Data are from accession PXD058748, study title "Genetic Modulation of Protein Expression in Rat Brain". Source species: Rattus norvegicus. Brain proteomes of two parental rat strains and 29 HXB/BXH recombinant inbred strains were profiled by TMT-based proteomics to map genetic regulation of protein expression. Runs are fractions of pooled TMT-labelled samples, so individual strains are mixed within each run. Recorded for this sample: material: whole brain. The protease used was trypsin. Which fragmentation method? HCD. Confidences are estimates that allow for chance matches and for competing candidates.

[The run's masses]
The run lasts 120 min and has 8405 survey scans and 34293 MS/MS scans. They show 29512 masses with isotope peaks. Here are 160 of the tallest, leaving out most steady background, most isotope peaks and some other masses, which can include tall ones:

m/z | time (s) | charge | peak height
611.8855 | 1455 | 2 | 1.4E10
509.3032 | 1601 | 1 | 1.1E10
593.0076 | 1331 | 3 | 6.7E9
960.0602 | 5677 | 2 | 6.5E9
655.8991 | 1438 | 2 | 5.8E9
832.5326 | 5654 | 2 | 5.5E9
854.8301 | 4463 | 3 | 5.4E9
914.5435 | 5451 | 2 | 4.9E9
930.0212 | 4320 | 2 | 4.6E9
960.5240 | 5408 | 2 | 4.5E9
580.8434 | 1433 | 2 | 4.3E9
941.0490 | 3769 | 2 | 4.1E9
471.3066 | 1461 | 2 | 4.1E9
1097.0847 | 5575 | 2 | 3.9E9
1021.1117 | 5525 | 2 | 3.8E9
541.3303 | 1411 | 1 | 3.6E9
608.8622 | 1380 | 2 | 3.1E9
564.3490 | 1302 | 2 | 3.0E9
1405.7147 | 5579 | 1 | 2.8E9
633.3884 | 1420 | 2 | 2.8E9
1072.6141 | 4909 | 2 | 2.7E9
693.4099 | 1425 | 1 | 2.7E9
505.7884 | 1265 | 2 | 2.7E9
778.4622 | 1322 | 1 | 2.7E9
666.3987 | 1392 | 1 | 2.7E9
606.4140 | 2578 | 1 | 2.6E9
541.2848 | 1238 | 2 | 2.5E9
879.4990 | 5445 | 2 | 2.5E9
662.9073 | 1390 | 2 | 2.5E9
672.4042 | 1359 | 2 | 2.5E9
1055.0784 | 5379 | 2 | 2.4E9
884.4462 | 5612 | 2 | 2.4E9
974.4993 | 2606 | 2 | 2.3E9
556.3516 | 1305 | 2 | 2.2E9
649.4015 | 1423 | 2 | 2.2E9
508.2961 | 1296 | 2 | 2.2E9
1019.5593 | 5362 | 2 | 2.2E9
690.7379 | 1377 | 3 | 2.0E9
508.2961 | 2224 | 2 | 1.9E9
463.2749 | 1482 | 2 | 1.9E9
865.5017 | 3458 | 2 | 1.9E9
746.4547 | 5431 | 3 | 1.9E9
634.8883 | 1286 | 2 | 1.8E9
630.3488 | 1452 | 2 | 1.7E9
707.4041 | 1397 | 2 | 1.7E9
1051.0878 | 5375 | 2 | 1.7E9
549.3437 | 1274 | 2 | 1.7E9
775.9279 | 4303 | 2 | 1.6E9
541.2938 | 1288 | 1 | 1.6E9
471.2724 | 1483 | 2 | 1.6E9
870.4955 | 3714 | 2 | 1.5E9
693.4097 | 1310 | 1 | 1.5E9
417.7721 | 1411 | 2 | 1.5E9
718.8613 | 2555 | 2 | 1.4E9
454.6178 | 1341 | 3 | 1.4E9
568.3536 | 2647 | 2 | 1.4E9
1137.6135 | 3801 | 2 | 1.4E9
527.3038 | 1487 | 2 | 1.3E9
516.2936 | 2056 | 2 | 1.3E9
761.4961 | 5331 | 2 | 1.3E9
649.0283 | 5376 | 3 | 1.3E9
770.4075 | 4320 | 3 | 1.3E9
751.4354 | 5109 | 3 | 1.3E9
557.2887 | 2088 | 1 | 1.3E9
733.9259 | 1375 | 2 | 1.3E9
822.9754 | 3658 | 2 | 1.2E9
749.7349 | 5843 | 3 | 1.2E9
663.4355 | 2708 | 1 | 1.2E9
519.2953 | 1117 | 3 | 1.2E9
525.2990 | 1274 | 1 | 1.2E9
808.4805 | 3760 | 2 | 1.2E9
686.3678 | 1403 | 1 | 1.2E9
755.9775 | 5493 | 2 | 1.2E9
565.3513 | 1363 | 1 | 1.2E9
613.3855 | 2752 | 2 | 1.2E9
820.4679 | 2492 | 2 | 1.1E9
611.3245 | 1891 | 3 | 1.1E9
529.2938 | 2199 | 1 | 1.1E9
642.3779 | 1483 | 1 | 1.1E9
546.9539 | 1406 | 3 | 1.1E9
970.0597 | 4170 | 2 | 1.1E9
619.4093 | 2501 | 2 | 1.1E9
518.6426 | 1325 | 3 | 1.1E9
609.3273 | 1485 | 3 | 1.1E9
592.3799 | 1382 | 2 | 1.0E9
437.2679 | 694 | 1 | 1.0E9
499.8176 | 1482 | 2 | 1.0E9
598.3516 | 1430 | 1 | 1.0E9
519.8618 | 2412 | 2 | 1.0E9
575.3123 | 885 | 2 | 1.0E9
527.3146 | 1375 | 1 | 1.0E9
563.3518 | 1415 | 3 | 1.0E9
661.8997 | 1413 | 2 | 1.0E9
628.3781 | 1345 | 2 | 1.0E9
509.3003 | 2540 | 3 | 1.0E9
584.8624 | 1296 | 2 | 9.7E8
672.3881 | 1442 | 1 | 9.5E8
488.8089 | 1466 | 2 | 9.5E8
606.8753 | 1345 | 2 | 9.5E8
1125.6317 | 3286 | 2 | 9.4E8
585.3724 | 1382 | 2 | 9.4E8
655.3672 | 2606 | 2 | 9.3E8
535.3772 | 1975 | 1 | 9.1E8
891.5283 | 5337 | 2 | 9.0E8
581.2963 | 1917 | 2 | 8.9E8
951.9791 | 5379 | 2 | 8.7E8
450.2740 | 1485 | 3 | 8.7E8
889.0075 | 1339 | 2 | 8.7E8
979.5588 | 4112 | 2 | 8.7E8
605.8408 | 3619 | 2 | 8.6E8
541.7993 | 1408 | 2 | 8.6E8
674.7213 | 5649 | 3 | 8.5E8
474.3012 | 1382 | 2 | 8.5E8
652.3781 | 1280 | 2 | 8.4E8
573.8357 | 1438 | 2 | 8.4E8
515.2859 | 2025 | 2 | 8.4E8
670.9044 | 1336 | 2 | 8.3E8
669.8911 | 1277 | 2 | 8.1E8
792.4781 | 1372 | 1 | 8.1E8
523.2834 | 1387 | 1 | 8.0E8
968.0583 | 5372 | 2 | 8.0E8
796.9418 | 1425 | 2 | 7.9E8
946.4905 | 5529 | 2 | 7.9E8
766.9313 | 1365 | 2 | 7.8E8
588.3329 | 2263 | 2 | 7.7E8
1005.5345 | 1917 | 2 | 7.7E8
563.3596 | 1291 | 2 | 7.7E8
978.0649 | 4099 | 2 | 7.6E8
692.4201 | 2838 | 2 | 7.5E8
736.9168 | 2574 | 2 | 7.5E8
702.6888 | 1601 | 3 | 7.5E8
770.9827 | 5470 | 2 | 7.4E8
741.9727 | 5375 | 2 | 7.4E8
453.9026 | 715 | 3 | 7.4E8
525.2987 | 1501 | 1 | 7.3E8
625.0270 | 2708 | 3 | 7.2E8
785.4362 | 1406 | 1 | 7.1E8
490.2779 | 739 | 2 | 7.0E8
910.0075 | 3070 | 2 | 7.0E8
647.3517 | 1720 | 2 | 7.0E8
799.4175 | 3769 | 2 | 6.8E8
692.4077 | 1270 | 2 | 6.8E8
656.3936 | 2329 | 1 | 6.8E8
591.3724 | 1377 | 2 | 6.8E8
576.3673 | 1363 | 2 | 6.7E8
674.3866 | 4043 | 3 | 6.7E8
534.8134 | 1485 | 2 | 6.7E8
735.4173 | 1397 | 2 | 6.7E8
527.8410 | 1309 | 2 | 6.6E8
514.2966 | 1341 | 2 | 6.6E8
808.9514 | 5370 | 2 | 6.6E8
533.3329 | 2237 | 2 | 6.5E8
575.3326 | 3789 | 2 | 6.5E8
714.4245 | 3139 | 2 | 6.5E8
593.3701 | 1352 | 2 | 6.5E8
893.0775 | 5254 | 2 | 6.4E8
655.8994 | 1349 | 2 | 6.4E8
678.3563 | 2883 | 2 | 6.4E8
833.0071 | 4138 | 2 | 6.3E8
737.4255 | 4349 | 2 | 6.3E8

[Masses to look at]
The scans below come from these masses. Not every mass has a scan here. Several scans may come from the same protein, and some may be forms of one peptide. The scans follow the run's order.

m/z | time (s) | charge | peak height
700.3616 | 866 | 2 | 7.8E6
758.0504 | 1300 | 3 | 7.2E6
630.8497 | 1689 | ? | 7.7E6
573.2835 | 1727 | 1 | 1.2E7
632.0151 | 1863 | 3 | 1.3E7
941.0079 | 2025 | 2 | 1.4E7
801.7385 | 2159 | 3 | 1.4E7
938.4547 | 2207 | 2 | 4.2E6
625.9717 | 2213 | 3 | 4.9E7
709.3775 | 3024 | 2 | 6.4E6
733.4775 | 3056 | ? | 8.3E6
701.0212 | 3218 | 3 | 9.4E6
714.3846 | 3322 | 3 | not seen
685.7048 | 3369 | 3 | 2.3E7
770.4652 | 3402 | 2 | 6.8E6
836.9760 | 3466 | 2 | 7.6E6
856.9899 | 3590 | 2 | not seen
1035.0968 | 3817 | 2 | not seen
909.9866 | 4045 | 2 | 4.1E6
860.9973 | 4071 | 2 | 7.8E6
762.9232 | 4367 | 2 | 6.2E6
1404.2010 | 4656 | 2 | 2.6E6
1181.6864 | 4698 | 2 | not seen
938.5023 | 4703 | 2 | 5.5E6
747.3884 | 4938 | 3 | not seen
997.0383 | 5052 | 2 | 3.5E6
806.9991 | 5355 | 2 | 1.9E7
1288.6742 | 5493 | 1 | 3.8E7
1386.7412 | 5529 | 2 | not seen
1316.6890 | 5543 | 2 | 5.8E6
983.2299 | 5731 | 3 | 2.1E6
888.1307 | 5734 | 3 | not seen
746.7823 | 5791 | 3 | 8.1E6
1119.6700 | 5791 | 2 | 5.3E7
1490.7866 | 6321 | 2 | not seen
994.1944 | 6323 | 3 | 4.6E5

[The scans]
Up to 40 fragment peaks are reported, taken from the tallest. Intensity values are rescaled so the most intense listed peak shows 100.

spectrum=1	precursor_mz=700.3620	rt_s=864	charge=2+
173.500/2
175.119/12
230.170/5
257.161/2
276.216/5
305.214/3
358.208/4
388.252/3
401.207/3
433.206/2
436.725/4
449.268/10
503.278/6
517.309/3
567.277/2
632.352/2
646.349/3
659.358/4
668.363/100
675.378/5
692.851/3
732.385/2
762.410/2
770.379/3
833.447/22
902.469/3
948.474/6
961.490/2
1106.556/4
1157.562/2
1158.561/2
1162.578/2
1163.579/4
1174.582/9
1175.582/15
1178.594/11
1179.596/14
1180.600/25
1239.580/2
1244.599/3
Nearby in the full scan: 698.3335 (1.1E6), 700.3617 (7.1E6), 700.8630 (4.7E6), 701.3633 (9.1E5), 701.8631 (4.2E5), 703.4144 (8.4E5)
Possible identities:
1. [TMTpro]-M[Oxidation]DASASAATVR | 0.99
Fragment ions:
mz,ion
668.36,precursor-CH4SO++
833.45,y9
175.12,y1
503.28,b2-CH4SO
948.47,y10
675.38,y7
358.21,y3-NH3
517.31,y5
305.21,whole tag
257.16,y2-NH3
567.28,b2
961.49,b8-CH4SO
762.41,y8
732.39,b5-CH4SO

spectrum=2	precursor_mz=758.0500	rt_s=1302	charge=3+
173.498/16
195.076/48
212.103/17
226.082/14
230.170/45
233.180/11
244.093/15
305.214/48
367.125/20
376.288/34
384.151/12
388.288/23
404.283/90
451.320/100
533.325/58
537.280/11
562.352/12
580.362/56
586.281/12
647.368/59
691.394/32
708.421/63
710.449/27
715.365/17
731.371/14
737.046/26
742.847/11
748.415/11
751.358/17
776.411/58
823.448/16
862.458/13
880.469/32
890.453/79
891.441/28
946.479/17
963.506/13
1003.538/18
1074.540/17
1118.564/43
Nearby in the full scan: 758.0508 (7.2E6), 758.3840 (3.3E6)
Possible identities:
1. [TMTpro]-VENENLNQM[Oxidation]GDQEK[TMTpro] | 0.99
Fragment ions:
mz,ion
451.32,y1
404.28,b1
890.45,b5
708.42,y3
647.37,b3
533.33,b2
776.41,b4
580.36,y2
305.21,whole tag
376.29,a1
691.39,y3-NH3
880.47,y5
1003.54,b6
823.45,y4
244.09,internal EN
226.08,internal EN-H2O
862.46,y5-H2O
963.51,y6-CH4SO
562.35,y2-H2O
748.42,a4

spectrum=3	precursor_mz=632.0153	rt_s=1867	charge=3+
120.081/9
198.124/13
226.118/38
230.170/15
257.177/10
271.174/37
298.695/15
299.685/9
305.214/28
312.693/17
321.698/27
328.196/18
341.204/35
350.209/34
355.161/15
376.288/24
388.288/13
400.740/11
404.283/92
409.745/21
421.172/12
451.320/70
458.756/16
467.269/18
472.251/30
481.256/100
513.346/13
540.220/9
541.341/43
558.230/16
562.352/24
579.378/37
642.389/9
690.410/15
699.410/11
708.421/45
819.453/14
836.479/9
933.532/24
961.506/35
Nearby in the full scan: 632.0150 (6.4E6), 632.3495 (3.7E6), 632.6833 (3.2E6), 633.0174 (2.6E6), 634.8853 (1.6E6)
Possible identities:
1. [TMTpro]-VHTGFDPQEQK[TMTpro] | 0.99
Fragment ions:
mz,ion
481.26,b6++
404.28,b1
451.32,y1
708.42,y3
541.34,b2
226.12,internal PQ
579.38,y2
271.17,b2++
341.20,b4-H2O++
961.51,b6
350.21,b4++
472.25,b6-H2O++
305.21,whole tag
321.70,b3++
933.53,y5
376.29,a1
562.35,y2-NH3
467.27,y5++
312.69,b3-H2O++
458.76,y5-NH3++
355.16,internal PQE
690.41,y3-H2O
819.45,y4-NH3
198.12,internal PQ-CO
513.35,a2
421.17,internal TGFD
699.41,b4
836.48,y4
120.08,F immonium
642.39,b3

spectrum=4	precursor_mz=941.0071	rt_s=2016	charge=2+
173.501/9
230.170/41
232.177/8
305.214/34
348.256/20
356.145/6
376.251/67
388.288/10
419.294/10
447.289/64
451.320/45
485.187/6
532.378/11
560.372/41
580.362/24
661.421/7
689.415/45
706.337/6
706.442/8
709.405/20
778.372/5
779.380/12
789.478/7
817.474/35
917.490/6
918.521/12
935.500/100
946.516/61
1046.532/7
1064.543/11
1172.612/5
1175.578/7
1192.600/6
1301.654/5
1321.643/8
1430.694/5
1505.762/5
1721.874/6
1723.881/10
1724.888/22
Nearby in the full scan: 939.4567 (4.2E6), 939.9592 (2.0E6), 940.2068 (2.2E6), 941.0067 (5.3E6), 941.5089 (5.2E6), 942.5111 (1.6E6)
Possible identities:
1. [TMTpro]-AALEQEPEEEK[TMTpro] | 0.99
Fragment ions:
mz,ion
935.50,y5
376.25,b1
447.29,b2
946.52,b6
689.42,b4
451.32,y1
560.37,b3
817.47,b5
305.21,whole tag
580.36,y2
348.26,a1
709.41,y3
918.52,a6
1064.54,y6
532.38,a3
419.29,a2
1321.64,y8
1175.58,y7-NH3
1046.53,y6-H2O
661.42,a4
789.48,a5
1192.60,y7
356.15,internal EPE
917.49,y5-H2O
485.19,internal EPEE
1172.61,b8
1505.76,y10
1430.69,b10
1301.65,b9

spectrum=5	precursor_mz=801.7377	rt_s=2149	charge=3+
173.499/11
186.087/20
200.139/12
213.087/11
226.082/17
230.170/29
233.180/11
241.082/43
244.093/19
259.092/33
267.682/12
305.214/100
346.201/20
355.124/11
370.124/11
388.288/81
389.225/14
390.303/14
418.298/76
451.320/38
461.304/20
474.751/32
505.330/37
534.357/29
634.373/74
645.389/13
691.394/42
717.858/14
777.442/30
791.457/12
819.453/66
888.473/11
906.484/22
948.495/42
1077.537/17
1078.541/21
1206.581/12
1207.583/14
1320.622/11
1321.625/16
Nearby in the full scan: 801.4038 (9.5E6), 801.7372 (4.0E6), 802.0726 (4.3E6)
Possible identities:
1. [TMTpro]-LSEGQEEENLENEM[Oxidation]K[TMTpro] | 0.90
Fragment ions:
mz,ion
305.21,whole tag
418.30,b1
634.37,b3
819.45,b5
691.39,b4
948.50,b6
451.32,y1
505.33,b2
777.44,y4-CH4SO
534.36,y2-CH4SO
906.48,y5-CH4SO
1078.54,b7 isotope
1077.54,b7
1321.63,b9 isotope
390.30,a1
1207.58,b8 isotope
791.46,a5
1206.58,b8
1320.62,b9

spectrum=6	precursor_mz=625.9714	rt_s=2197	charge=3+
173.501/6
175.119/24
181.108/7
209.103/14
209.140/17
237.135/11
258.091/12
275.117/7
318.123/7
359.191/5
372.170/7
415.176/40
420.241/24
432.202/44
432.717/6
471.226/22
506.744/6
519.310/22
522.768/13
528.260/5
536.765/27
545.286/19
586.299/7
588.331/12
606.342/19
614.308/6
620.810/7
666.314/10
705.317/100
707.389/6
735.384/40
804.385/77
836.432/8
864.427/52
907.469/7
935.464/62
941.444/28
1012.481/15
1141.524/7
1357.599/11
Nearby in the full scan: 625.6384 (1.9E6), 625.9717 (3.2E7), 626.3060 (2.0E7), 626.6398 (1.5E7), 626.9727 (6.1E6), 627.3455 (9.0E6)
Possible identities:
1. [TMTpro]-DVSEEAHVC[Carbamidomethyl]LPC[Carbamidomethyl]R | 0.99
Fragment ions:
mz,ion
705.32,y5
804.39,y6
935.46,b6
864.43,b5
432.20,y3
735.38,b4
415.18,y3-NH3
941.44,y7
536.77,b7++
175.12,y1
420.24,b1
471.23,y7++
519.31,b2
606.34,b3
545.29,y4
209.14,internal HV-CO
1012.48,y8
209.10,internal AH
258.09,internal PC[Carbamidomethyl]
588.33,b3-H2O
1357.60,y11
237.14,internal HV
666.31,b9++
836.43,a5
318.12,y2-NH3
1141.52,y9
907.47,a6
181.11,internal AH-CO
586.30,b8++
707.39,a4
506.74,y8++
528.26,y4-NH3

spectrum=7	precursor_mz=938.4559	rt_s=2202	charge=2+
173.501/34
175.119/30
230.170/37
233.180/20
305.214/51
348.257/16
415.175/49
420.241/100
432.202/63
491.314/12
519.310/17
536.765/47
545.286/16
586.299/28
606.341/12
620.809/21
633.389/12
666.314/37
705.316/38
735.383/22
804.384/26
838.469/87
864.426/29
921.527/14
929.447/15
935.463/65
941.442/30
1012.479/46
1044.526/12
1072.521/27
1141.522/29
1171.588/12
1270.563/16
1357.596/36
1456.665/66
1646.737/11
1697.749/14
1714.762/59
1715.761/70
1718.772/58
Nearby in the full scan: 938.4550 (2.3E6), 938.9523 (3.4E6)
Same neutral mass as scan 6, at another charge and at about the same time. The peaks in common include scan 6's y3, y4, y5, y6, y7, y8, y9 and y11.
Possible identities:
1. [TMTpro]-DVSEEAHVC[Carbamidomethyl]LPC[Carbamidomethyl]R | 0.99
Fragment ions:
mz,ion
420.24,b1
1456.67,y12
935.46,b6
432.20,y3
305.21,whole tag
415.18,y3-NH3
536.77,b7++
1012.48,y8
705.32,y5
666.31,b9++
1357.60,y11
175.12,y1
941.44,y7
864.43,b5
1141.52,y9
586.30,b8++
1072.52,b7
804.38,y6
735.38,b4
519.31,b2
545.29,y4
1270.56,y10
929.45,precursor-H2O++
1044.53,a7
491.31,a2
606.34,b3
1171.59,b8

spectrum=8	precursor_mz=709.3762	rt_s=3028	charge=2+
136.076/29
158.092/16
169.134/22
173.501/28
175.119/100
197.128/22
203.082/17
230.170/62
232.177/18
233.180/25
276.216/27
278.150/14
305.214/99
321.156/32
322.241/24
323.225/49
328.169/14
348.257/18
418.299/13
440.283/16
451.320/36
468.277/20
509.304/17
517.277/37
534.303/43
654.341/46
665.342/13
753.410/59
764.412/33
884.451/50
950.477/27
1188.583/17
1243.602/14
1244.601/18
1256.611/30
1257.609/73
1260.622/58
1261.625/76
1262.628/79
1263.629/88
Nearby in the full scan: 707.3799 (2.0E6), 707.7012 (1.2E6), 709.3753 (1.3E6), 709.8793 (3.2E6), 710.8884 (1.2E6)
Possible identities:
1. [TMTpro]-YGEVMPVYR | 0.99
Fragment ions:
mz,ion
175.12,y1
305.21,whole tag
753.41,b4
884.45,b5
654.34,b3
534.30,y4
517.28,y4-NH3
764.41,y6
321.16,y2-NH3
136.08,Y immonium
950.48,y8
468.28,b1
440.28,a1
158.09,y1-NH3
328.17,internal VMP
665.34,y5

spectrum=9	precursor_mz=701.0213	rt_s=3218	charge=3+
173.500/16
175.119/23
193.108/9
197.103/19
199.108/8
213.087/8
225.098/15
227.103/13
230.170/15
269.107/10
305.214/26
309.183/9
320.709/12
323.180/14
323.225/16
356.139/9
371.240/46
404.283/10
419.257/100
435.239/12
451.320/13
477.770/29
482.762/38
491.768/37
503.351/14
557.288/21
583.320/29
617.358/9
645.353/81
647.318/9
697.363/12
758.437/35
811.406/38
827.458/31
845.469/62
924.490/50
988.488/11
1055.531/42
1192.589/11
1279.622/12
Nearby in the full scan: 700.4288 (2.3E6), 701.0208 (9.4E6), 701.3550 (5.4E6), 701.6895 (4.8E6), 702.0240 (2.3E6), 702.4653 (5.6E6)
Possible identities:
1. [TMTpro]-NPEISHMLNNPDIM[Oxidation]R | 0.99
Fragment ions:
mz,ion
419.26,b1
645.35,b3
845.47,b5
924.49,y8-CH4SO
371.24,y3-CH4SO
1055.53,y9-CH4SO
811.41,y7-CH4SO
482.76,b6-H2O++
491.77,b6++
758.44,b4
827.46,b5-H2O
583.32,y5-CH4SO
305.21,whole tag
175.12,y1
557.29,b7++
197.10,internal SH-CO
225.10,internal SH
227.10,internal PE
1279.62,y11-CH4SO
435.24,y3
697.36,y6-CH4SO
988.49,y8
1192.59,y10-CH4SO
269.11,internal HM
356.14,internal SHM
647.32,y5
617.36,a3
199.11,internal PE-CO
213.09,internal PD

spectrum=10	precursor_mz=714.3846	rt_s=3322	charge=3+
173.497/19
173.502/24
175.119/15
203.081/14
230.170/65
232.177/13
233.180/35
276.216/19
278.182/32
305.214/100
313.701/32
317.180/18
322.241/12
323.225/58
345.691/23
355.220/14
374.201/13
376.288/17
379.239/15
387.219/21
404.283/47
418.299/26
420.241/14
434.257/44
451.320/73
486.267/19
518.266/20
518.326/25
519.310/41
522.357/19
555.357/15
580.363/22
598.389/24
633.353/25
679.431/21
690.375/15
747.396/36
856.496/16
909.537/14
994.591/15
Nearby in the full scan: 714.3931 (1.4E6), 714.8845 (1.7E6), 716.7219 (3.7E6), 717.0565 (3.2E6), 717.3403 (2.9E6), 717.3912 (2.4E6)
Possible identities:
1. [TMTpro]-LHAM[Oxidation]FDQGEIVEK[TMTpro] | 0.90
Fragment ions:
mz,ion
305.21,whole tag
451.32,y1
313.70,b3++
278.18,b2++
418.30,b1
580.36,y2
679.43,y3
387.22,b4++
518.27,b6++
856.50,b5-CH4SO
555.36,b2

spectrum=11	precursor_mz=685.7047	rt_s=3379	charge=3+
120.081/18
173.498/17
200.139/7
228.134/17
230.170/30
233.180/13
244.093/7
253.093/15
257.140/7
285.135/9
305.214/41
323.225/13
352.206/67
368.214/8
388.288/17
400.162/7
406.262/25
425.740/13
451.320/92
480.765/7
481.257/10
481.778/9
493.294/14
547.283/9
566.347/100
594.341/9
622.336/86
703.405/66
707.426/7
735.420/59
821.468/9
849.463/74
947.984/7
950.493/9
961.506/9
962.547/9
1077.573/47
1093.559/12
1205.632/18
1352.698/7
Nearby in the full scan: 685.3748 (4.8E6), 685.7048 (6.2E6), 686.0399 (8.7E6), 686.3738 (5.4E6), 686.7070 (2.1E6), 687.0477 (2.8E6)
Possible identities:
1. [TMTpro]-TSELNLDQFHDK[TMTpro] | 0.99
Fragment ions:
mz,ion
566.35,y2
451.32,y1
622.34,b3
849.46,b5
352.21,y3++
703.41,y3
735.42,b4
1077.57,b7
305.21,whole tag
406.26,b1
120.08,F immonium
1205.63,b8
228.13,internal LN
253.09,internal HD
493.29,b2
425.74,y4++
1093.56,y6
481.26,y5-NH3++
594.34,a3
962.55,b6
821.47,a5
547.28,y6++
961.51,y5-NH3
285.14,internal FH
200.14,internal LN-CO
707.43,a4
257.14,internal FH-CO
480.77,y5-H2O++
400.16,internal FHD
244.09,internal DQ
1352.70,b9

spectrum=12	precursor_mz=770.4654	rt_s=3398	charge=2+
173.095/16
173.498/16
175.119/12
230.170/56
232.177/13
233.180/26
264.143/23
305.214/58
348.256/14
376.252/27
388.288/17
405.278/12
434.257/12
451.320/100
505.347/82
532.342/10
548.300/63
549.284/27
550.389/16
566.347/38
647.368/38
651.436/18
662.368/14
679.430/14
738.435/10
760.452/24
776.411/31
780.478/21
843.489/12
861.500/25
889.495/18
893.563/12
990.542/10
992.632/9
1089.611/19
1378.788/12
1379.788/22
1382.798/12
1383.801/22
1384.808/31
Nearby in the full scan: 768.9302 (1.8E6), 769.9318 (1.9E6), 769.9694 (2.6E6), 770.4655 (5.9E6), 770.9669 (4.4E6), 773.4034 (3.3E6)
Possible identities:
1. [TMTpro]-EDLNITVK[TMTpro] | 0.99
Fragment ions:
mz,ion
451.32,y1
305.21,whole tag
776.41,b4
549.28,b2
861.50,a5
1089.61,b7
651.44,y3
889.50,b5
550.39,y2
662.37,b3
434.26,b1
990.54,b6

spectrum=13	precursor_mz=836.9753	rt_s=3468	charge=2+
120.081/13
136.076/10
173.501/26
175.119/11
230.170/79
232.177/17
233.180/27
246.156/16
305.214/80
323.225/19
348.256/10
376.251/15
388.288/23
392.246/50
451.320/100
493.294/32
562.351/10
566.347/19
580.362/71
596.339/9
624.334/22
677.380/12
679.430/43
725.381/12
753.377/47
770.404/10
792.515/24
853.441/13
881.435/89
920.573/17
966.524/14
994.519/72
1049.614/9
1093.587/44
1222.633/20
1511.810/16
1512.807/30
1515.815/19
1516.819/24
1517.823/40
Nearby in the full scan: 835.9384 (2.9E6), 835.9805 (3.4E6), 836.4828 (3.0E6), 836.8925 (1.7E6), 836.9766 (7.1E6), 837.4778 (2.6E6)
Possible identities:
1. [TMTpro]-STMEQLVEK[TMTpro] | 0.99
Fragment ions:
mz,ion
451.32,y1
881.44,b5
305.21,whole tag
994.52,b6
580.36,y2
392.25,b1
753.38,b4
1093.59,b7
679.43,y3
493.29,b2
792.52,y4
624.33,b3
1222.63,b8
920.57,y5
966.52,a6
853.44,a5
725.38,a4
562.35,y2-H2O
596.34,a3
1049.61,y6

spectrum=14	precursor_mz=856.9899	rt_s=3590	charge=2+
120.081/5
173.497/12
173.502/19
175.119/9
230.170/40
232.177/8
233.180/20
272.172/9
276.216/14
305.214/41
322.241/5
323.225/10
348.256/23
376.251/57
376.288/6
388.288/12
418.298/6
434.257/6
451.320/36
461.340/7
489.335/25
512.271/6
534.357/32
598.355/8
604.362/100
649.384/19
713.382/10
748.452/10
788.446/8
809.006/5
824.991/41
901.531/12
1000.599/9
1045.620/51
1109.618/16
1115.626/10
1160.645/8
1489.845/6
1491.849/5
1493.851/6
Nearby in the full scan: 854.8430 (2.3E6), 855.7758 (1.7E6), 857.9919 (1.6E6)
Possible identities:
1. [TMTpro]-AIDPSLVDM[Oxidation]K[TMTpro] | 0.99
Fragment ions:
mz,ion
604.36,b3
376.25,b1
1045.62,y7-CH4SO
305.21,whole tag
824.99,precursor-CH4SO++
451.32,y1
534.36,y2-CH4SO
489.34,b2
348.26,a1
649.38,y3-CH4SO
1109.62,y7
901.53,b6
1115.63,b8
713.38,y3
748.45,y4-CH4SO
1000.60,b7
598.36,y2
1160.65,y8-CH4SO
788.45,b5
461.34,a2
512.27,internal PSLVD

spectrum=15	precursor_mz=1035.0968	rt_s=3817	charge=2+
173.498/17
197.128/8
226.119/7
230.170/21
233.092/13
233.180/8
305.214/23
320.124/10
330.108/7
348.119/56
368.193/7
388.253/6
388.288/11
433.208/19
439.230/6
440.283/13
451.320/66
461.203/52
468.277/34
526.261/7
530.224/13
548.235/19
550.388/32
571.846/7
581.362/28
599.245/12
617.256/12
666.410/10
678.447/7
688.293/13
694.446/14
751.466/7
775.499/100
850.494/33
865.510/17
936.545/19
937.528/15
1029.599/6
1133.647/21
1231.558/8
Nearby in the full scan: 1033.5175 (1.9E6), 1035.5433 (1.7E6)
Possible identities:
1. [TMTpro]-YLLGNAPVSPSSQK[TMTpro] | 0.99
Fragment ions:
mz,ion
451.32,y1
468.28,b1
850.49,y5
581.36,b2
305.21,whole tag
1133.65,y8
936.55,b6
865.51,b5
937.53,y6
694.45,b3
440.28,a1
666.41,y3
751.47,b4

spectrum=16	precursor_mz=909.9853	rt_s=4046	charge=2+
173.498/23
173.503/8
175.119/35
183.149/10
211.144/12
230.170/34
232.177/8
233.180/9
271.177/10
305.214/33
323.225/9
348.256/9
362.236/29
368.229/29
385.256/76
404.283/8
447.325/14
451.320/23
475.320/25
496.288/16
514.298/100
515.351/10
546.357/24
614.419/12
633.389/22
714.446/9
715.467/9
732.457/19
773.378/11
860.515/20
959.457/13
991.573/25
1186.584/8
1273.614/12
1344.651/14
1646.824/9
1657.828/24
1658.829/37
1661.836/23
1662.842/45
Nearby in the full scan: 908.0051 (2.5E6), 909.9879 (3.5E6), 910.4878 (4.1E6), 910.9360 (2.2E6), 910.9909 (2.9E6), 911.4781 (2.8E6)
Possible identities:
1. [TMTpro]-GLASVQWSGDEPLR | 0.99
Fragment ions:
mz,ion
514.30,y4
385.26,y3
175.12,y1
305.21,whole tag
368.23,y3-NH3
362.24,b1
475.32,b2
546.36,b3
633.39,b4
860.52,b6
732.46,b5
496.29,y4-H2O
1344.65,y12
447.33,a2
959.46,y8
1273.61,y11
211.14,internal PL
773.38,y7
271.18,y2-NH3
183.15,internal PL-CO
714.45,b5-H2O
1186.58,y10

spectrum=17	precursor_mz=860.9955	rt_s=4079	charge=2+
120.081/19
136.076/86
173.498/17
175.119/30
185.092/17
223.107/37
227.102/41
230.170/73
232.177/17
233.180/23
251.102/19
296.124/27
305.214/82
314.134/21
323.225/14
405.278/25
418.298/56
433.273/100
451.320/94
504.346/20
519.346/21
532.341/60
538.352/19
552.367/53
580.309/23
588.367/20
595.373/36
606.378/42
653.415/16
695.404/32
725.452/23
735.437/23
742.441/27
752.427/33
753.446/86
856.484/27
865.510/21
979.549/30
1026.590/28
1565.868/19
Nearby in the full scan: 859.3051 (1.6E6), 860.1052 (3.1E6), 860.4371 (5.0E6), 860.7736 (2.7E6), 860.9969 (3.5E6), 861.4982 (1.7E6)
Possible identities:
1. [TMTpro]-QVYGLNFGSK[TMTpro] | 0.99
Fragment ions:
mz,ion
433.27,b1
451.32,y1
136.08,Y immonium
305.21,whole tag
532.34,b2
595.37,y3
752.43,b4
695.40,b3
979.55,b6
1026.59,y7
742.44,y4
856.48,y5
405.28,a1
865.51,b5
504.35,a2
538.35,y2
120.08,F immonium

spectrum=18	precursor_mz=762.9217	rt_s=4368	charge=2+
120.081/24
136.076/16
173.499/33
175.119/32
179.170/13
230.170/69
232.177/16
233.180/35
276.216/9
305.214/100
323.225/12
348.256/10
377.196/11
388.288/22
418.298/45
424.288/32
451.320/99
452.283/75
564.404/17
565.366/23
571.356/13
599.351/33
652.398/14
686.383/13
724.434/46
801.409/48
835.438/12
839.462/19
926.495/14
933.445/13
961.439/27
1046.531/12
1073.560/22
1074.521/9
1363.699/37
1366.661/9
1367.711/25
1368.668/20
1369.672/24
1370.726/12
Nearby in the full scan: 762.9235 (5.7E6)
Possible identities:
1. [TMTpro]-FFSDC[Carbamidomethyl]LK[TMTpro] | 0.99
Fragment ions:
mz,ion
305.21,whole tag
451.32,y1
452.28,b1
801.41,b4
724.43,y3
599.35,b2
424.29,a1
961.44,b5
120.08,F immonium
1073.56,y6
839.46,y4
564.40,y2
926.50,y5
933.45,a5
571.36,a2
686.38,b3
1046.53,a6
1074.52,b6

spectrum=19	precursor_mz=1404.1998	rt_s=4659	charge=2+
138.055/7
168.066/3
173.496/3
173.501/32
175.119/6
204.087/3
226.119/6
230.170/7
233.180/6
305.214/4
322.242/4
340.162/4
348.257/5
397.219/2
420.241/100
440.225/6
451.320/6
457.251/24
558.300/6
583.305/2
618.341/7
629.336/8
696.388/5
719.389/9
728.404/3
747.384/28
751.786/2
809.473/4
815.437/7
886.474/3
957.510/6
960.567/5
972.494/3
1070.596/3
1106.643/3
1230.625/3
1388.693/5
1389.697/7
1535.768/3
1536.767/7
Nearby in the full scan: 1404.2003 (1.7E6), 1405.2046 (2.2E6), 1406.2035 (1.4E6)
Possible identities:
1. [TMTpro]-DPTEPQNSVFGTC[Carbamidomethyl]LAASVATPGAGR | 0.99
Fragment ions:
mz,ion
420.24,b1
747.38,b4
457.25,y5
719.39,a4
629.34,y7
815.44,y9
1389.70,y15 isotope
618.34,b3
440.23,y5-NH3
226.12,internal PQ
558.30,y6
957.51,y11
175.12,y1
1388.69,y15
305.21,whole tag
340.16,internal PQN
728.40,y8
1070.60,y12
886.47,y10
972.49,b6
1230.63,y13
1535.77,y16

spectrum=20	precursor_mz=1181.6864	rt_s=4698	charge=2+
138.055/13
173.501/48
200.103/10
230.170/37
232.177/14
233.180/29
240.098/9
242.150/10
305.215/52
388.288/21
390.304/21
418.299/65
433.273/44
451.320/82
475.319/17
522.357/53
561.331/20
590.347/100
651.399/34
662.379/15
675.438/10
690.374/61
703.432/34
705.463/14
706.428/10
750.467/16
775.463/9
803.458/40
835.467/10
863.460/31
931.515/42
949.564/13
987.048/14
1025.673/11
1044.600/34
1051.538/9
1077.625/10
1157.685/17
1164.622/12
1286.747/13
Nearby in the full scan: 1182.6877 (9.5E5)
Possible identities:
1. [TMTpro]-QQEIQLLQQAQVEAK[TMTpro] | 0.99
Fragment ions:
mz,ion
451.32,y1
690.37,b3
522.36,y2
305.22,whole tag
433.27,b1
931.52,b5
803.46,b4
651.40,y3
1044.60,b6
561.33,b2
1157.69,b7
750.47,y4
662.38,a3
949.56,y6
200.10,internal QA
1077.63,y7
242.15,internal IQ
775.46,a4

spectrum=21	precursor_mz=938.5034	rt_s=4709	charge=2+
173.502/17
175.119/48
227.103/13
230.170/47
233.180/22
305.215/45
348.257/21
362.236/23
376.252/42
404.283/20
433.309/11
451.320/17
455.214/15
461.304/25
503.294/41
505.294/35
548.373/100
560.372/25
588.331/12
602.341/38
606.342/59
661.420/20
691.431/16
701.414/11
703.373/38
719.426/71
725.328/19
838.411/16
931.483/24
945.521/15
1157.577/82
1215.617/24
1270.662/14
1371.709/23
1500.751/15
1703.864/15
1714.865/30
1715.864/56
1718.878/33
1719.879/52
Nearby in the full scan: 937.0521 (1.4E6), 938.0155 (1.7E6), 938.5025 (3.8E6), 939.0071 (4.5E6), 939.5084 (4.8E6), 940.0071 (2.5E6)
Possible identities:
1. [TMTpro]-AETLPEVEAELSQR | 0.99
Fragment ions:
mz,ion
1157.58,y10
719.43,b4
606.34,b3
175.12,y1
305.22,whole tag
376.25,b1
503.29,y4
703.37,y6
505.29,b2
931.48,y8
1371.71,y12
348.26,a1
691.43,a4
1500.75,y13
945.52,b6
455.21,internal PEVE
1270.66,y11
227.10,internal PE
588.33,b3-H2O
701.41,b4-H2O

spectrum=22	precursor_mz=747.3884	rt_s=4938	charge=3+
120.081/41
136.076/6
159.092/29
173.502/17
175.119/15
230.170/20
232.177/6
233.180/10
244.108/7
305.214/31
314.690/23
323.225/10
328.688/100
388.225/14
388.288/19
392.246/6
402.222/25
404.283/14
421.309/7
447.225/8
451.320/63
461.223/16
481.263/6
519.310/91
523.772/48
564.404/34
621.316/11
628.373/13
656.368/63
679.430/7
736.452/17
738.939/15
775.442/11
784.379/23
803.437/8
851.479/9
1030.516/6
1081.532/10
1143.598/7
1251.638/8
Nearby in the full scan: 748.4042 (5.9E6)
Possible identities:
1. [TMTpro]-VDHFWGLDDDGDLK[TMTpro] | 0.99
Fragment ions:
mz,ion
328.69,b3++
519.31,b2
656.37,b3
451.32,y1
523.77,b6++
120.08,F immonium
564.40,y2
305.21,whole tag
159.09,W immonium
402.22,b4++
784.38,y11-NH3++
736.45,y4
404.28,b1
628.37,a3
775.44,a4
1081.53,y7
851.48,y5
803.44,b4
1251.64,y9
244.11,internal WG
679.43,y3

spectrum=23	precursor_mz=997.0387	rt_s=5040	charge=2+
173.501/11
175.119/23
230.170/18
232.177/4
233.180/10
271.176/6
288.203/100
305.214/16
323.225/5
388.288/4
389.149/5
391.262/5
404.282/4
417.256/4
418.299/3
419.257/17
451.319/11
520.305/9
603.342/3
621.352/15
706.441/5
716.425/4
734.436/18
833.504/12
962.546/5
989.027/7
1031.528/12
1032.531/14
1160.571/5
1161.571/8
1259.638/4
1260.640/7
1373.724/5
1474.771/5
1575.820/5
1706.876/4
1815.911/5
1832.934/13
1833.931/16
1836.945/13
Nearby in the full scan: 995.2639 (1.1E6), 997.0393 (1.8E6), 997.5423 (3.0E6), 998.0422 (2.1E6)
Possible identities:
1. [TMTpro]-NTTLVEGANLC[Carbamidomethyl]LDLR | 0.99
Fragment ions:
mz,ion
288.20,y2
175.12,y1
734.44,b4
419.26,b1
305.21,whole tag
621.35,b3
1032.53,y9 isotope
833.50,b5
1031.53,y9
520.31,b2
271.18,y2-NH3
962.55,b6
389.15,internal C[Carbamidomethyl]LD
706.44,a4
391.26,a1
1160.57,y10
716.43,b4-H2O
1259.64,y11
603.34,b3-H2O

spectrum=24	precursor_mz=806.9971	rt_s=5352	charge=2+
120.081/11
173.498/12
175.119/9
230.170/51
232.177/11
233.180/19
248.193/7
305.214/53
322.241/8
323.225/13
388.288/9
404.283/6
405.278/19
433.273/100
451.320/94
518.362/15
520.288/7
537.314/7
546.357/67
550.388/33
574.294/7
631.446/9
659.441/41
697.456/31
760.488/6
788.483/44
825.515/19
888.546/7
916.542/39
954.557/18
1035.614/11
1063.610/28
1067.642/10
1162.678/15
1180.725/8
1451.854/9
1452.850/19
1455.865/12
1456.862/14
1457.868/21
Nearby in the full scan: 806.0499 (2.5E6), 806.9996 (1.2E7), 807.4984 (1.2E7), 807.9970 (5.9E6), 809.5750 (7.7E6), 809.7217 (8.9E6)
Possible identities:
1. [TMTpro]-QLLEQFVK[TMTpro] | 0.99
Fragment ions:
mz,ion
433.27,b1
451.32,y1
546.36,b2
305.21,whole tag
788.48,b4
659.44,b3
916.54,b5
550.39,y2
697.46,y3
1063.61,b6
405.28,a1
825.52,y4
954.56,y5
1162.68,b7
518.36,a2
120.08,F immonium
1035.61,a6
1067.64,y6
631.45,a3
1180.73,y7
888.55,a5
760.49,a4

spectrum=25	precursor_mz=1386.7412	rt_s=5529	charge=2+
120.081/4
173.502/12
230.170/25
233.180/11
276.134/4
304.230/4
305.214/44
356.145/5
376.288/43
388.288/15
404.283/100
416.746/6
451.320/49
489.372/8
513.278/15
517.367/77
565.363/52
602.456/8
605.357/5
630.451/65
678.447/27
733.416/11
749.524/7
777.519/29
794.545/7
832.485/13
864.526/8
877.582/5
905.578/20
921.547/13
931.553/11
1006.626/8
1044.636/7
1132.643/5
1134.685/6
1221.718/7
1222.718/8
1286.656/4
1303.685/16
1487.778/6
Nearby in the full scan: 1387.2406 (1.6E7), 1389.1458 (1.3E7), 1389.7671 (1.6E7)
Possible identities:
1. [TMTpro]-VLLFQTQSPEEM[Oxidation]QGWINK[TMTpro] | 0.99
Fragment ions:
mz,ion
404.28,b1
517.37,b2
630.45,b3
565.36,y2
451.32,y1
305.21,whole tag
376.29,a1
777.52,b4
678.45,y3
905.58,b5
921.55,y5
489.37,a2
1006.63,b6
864.53,y4
1222.72,b8 isotope
602.46,a3
749.52,a4
1221.72,b8
1487.78,y10-CH4SO
1134.69,b7
356.15,internal PEE
1132.64,y7-CH4SO
877.58,a5
276.13,internal FQ
120.08,F immonium

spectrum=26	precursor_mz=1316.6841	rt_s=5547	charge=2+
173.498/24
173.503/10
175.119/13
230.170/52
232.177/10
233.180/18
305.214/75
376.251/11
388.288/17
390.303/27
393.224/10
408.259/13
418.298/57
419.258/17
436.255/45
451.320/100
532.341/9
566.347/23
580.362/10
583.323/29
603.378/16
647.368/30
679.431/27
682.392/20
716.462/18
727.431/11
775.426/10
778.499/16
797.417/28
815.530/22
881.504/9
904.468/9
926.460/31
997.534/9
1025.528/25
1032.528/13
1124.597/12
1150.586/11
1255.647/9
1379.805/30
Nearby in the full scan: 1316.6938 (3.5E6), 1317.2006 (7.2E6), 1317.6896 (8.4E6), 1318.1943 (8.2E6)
Possible identities:
1. [TMTpro]-NLDQEQLSQVLDAM[Oxidation]FEK[TMTpro] | 0.90
Fragment ions:
mz,ion
451.32,y1
305.21,whole tag
647.37,b3
419.26,b1
1032.53,b6
727.43,y3
775.43,b4
580.36,y2
881.50,y5-CH4SO
1255.65,y8-NH3
904.47,b5
532.34,b2
Probably mixed in: [TMTpro]-MFVDEVVTGQEC[Carbamidomethyl]GVVLDK[TMTpro] (2+, m/z 1317.19): y2 566.35, b2 583.32, y3 679.43, b3 682.39, y4 778.50, b4 797.42, b5 926.46, b6 1025.53, b7 1124.60

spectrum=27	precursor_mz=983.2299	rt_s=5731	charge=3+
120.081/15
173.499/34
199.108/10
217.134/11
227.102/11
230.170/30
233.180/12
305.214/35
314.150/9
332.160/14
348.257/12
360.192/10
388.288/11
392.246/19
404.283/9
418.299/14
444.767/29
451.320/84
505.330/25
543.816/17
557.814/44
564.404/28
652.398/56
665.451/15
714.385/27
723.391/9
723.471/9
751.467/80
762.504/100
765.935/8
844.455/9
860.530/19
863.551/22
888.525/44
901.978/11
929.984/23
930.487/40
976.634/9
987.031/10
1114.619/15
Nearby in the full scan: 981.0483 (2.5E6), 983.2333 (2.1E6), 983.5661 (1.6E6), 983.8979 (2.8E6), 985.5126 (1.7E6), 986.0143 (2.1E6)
Possible identities:
1. [TMTpro]-SIFVHPEPFSIENGLLTPTLK[TMTpro] | 0.99
Fragment ions:
mz,ion
762.50,y4
451.32,y1
751.47,b4
652.40,b3
888.53,b5
557.81,b7++
930.49,b14++ isotope
305.21,whole tag
444.77,b5++
564.40,y2
714.39,b10-H2O++
505.33,b2
929.98,b14++
863.55,y5
860.53,a5
392.25,b1
665.45,y3
1114.62,b7
120.08,F immonium
332.16,internal PFS
227.10,internal PE
199.11,internal TP
976.63,y6
314.15,internal PFS-H2O
723.39,b10++
723.47,a4
844.46,b12++

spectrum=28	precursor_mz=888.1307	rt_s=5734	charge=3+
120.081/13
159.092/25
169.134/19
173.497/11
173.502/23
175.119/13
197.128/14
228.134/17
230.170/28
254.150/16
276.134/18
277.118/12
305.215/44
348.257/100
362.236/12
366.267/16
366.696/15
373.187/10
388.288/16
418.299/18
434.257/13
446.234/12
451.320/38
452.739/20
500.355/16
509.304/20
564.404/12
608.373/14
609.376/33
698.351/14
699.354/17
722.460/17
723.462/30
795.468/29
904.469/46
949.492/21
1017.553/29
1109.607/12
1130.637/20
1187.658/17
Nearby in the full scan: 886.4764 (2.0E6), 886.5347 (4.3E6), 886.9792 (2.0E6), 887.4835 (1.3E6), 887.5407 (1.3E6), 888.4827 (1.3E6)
Possible identities:
1. [TMTpro]-DSATAQAWFSAIHSNVGDLLVR | 0.60
Fragment ions:
mz,ion
305.22,whole tag
159.09,W immonium
949.49,b7
500.36,y4
120.08,F immonium
175.12,y1
434.26,y8-H2O++
1109.61,y10

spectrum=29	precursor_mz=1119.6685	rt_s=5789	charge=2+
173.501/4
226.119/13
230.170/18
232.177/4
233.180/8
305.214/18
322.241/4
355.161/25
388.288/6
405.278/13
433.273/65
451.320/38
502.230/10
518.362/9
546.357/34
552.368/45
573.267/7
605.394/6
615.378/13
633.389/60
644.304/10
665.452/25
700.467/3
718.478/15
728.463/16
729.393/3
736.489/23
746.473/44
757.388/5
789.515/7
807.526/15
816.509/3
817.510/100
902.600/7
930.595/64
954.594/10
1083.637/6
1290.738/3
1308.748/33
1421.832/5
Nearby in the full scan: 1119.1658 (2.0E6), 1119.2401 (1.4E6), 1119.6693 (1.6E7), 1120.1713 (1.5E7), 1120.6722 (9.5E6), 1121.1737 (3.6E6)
Possible identities:
1. [TMTpro]-QLSIALPQEFAALTK[TMTpro] | 0.99
Fragment ions:
mz,ion
817.51,b5
433.27,b1
930.60,b6
633.39,b3
552.37,y2
746.47,b4
451.32,y1
546.36,b2
1308.75,y9
665.45,y3
355.16,internal PQE
736.49,y4
305.21,whole tag
728.46,b4-H2O
807.53,y5
718.48,y4-H2O
405.28,a1
615.38,b3-H2O
226.12,internal PQ
954.59,y6
644.30,internal PQEFAA
502.23,internal PQEF
518.36,a2
573.27,internal PQEFA
902.60,a6
789.52,y5-H2O
605.39,a3
1083.64,y7
1421.83,y10
1290.74,y9-H2O

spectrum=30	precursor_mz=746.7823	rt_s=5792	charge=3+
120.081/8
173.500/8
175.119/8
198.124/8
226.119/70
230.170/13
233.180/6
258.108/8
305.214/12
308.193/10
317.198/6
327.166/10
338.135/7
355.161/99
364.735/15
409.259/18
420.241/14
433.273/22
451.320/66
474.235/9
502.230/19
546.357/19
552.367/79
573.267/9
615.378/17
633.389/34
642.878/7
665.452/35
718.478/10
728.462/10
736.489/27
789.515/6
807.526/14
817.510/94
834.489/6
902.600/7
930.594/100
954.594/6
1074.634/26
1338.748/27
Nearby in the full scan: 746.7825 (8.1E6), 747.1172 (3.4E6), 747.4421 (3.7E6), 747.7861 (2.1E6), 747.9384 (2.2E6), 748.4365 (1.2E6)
Same neutral mass as scan 29, in a different charge state and at about the same time. The peaks in common include scan 29's b5, b6, y1, y2, y3, y4, y5 and y6.
Possible identities:
1. [TMTpro]-QLSIALPQEFAALTK[TMTpro] | 0.99
Fragment ions:
mz,ion
930.59,b6
355.16,internal PQE
817.51,b5
552.37,y2
226.12,internal PQ
451.32,y1
665.45,y3
633.39,b3
736.49,y4
433.27,b1
546.36,b2
502.23,internal PQEF
615.38,b3-H2O
807.53,y5
305.21,whole tag
718.48,y4-H2O
728.46,b4-H2O
573.27,internal PQEFA
120.08,F immonium
198.12,internal PQ-CO
258.11,internal QE
902.60,a6
954.59,y6
789.52,y5-H2O

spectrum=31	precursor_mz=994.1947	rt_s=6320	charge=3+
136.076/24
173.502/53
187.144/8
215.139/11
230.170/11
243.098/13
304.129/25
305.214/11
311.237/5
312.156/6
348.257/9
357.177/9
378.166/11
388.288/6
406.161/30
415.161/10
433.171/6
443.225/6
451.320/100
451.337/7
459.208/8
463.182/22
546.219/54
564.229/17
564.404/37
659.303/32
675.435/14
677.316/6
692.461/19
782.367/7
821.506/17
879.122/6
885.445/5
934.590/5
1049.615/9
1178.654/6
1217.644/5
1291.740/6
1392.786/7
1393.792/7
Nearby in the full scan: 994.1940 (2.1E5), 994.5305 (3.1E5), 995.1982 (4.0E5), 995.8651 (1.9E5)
Possible identities:
1. [Acetyl]-AEYGTLLQDLTNNITLEDLEQLK[TMTpro] | 0.99
Fragment ions:
mz,ion
451.32,y1
546.22,b5-H2O
564.40,y2
659.30,b6-H2O
406.16,b3
136.08,Y immonium
463.18,b4
692.46,y3
564.23,b5
821.51,y4
675.44,y3-NH3
243.10,b2
215.14,internal TL
305.21,whole tag
378.17,a3
1049.62,y6
357.18,internal LQD
459.21,internal TLED
187.14,internal TL-CO
1393.79,y9 isotope
1392.79,y9
677.32,b6
443.23,internal LTNN
1178.65,y7
1291.74,y8
934.59,y5

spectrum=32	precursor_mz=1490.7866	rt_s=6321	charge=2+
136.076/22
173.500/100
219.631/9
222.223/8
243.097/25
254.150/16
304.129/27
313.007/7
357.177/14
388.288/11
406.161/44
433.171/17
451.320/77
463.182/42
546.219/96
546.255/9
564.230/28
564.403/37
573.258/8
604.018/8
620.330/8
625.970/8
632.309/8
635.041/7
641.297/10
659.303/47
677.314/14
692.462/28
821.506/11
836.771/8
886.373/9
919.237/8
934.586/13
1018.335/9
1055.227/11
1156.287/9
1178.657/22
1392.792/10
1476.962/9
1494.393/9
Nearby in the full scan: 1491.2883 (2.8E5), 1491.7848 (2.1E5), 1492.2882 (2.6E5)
Same neutral mass as scan 31, in a different charge state and at about the same time. Recurring here: that scan's b6, y1, y2, y3, y4, y5, y7 and y9.
Possible identities:
1. [Acetyl]-AEYGTLLQDLTNNITLEDLEQLK[TMTpro] | 0.99
Fragment ions:
mz,ion
546.22,b5-H2O
451.32,y1
659.30,b6-H2O
406.16,b3
463.18,b4
564.40,y2
692.46,y3
564.23,b5
243.10,b2
1178.66,y7
136.08,Y immonium
357.18,internal LQD
677.31,b6
934.59,y5
821.51,y4
1392.79,y9

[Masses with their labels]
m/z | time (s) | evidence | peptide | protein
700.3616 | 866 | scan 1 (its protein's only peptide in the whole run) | [TMTpro]-M[Oxidation]DASASAATVR | Akr7a2 (rests on one peptide)
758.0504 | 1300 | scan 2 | [TMTpro]-VENENLNQM[Oxidation]GDQEK[TMTpro] | Gpr158
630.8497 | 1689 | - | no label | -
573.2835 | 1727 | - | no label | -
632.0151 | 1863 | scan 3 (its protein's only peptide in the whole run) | [TMTpro]-VHTGFDPQEQK[TMTpro] | Pak5 (rests on one peptide)
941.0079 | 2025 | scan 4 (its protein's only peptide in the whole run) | [TMTpro]-AALEQEPEEEK[TMTpro] | Clgn (rests on one peptide)
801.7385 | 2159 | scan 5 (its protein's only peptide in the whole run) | [TMTpro]-LSEGQEEENLENEM[Oxidation]K[TMTpro] | Rabep1 (rests on one peptide)
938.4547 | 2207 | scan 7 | [TMTpro]-DVSEEAHVC[Carbamidomethyl]LPC[Carbamidomethyl]R | Gpr158
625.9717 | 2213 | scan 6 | [TMTpro]-DVSEEAHVC[Carbamidomethyl]LPC[Carbamidomethyl]R | Gpr158
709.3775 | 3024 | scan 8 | [TMTpro]-YGEVMPVYR | Tmed8
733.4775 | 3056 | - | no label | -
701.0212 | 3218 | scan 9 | [TMTpro]-NPEISHMLNNPDIM[Oxidation]R | Ubqln1
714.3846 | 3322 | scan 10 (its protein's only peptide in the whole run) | [TMTpro]-LHAM[Oxidation]FDQGEIVEK[TMTpro] | Pcnx3 (rests on one peptide)
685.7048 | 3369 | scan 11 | [TMTpro]-TSELNLDQFHDK[TMTpro] | Canx
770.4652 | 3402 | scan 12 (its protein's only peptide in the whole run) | [TMTpro]-EDLNITVK[TMTpro] | Oma1 (rests on one peptide)
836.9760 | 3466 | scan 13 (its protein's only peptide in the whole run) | [TMTpro]-STMEQLVEK[TMTpro] | Sbf2 (rests on one peptide)
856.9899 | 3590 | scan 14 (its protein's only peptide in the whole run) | [TMTpro]-AIDPSLVDM[Oxidation]K[TMTpro] | Clmn (rests on one peptide)
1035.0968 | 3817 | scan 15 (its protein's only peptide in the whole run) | [TMTpro]-YLLGNAPVSPSSQK[TMTpro] | Terf2ip (rests on one peptide)
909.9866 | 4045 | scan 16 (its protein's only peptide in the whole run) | [TMTpro]-GLASVQWSGDEPLR | Armc9 (rests on one peptide)
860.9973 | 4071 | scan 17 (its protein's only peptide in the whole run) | [TMTpro]-QVYGLNFGSK[TMTpro] | Enah (rests on one peptide)
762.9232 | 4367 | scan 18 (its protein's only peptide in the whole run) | [TMTpro]-FFSDC[Carbamidomethyl]LK[TMTpro] | Dpp10 (rests on one peptide)
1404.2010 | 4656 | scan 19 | [TMTpro]-DPTEPQNSVFGTC[Carbamidomethyl]LAASVATPGAGR | Plxnb2
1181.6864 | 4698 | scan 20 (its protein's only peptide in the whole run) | [TMTpro]-QQEIQLLQQAQVEAK[TMTpro] | Rimbp2 (rests on one peptide)
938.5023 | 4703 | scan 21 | [TMTpro]-AETLPEVEAELSQR | Ppfia4
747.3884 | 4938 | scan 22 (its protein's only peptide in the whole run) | [TMTpro]-VDHFWGLDDDGDLK[TMTpro] | Sun1 (rests on one peptide)
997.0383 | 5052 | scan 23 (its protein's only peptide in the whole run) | [TMTpro]-NTTLVEGANLC[Carbamidomethyl]LDLR | Gpm6a (rests on one peptide)
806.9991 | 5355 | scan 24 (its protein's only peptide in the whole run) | [TMTpro]-QLLEQFVK[TMTpro] | Hacl1 (rests on one peptide)
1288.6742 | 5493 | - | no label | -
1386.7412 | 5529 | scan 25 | [TMTpro]-VLLFQTQSPEEM[Oxidation]QGWINK[TMTpro] | Psd3
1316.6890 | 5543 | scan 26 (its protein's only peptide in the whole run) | [TMTpro]-NLDQEQLSQVLDAM[Oxidation]FEK[TMTpro] | Prkar2a (rests on one peptide)
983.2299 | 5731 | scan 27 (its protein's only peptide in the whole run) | [TMTpro]-SIFVHPEPFSIENGLLTPTLK[TMTpro] | Acsl5 (rests on one peptide)
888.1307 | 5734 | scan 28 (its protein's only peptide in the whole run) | [TMTpro]-DSATAQAWFSAIHSNVGDLLVR (uncertain) | Sntb1, if the peptide is right (rests on one peptide)
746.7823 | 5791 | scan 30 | [TMTpro]-QLSIALPQEFAALTK[TMTpro] | Ppfia3
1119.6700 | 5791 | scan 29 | [TMTpro]-QLSIALPQEFAALTK[TMTpro] | Ppfia3
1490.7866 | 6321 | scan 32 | [Acetyl]-AEYGTLLQDLTNNITLEDLEQLK[TMTpro] | Pea15
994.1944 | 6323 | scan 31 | [Acetyl]-AEYGTLLQDLTNNITLEDLEQLK[TMTpro] | Pea15

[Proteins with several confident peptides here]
- Scans 2, 6 and 7: 2 peptides of Metabotropic glycine receptor (Gpr158, D4A6L0). These scans cover residues 384-396 and 1125-1138 of its 1202 residues.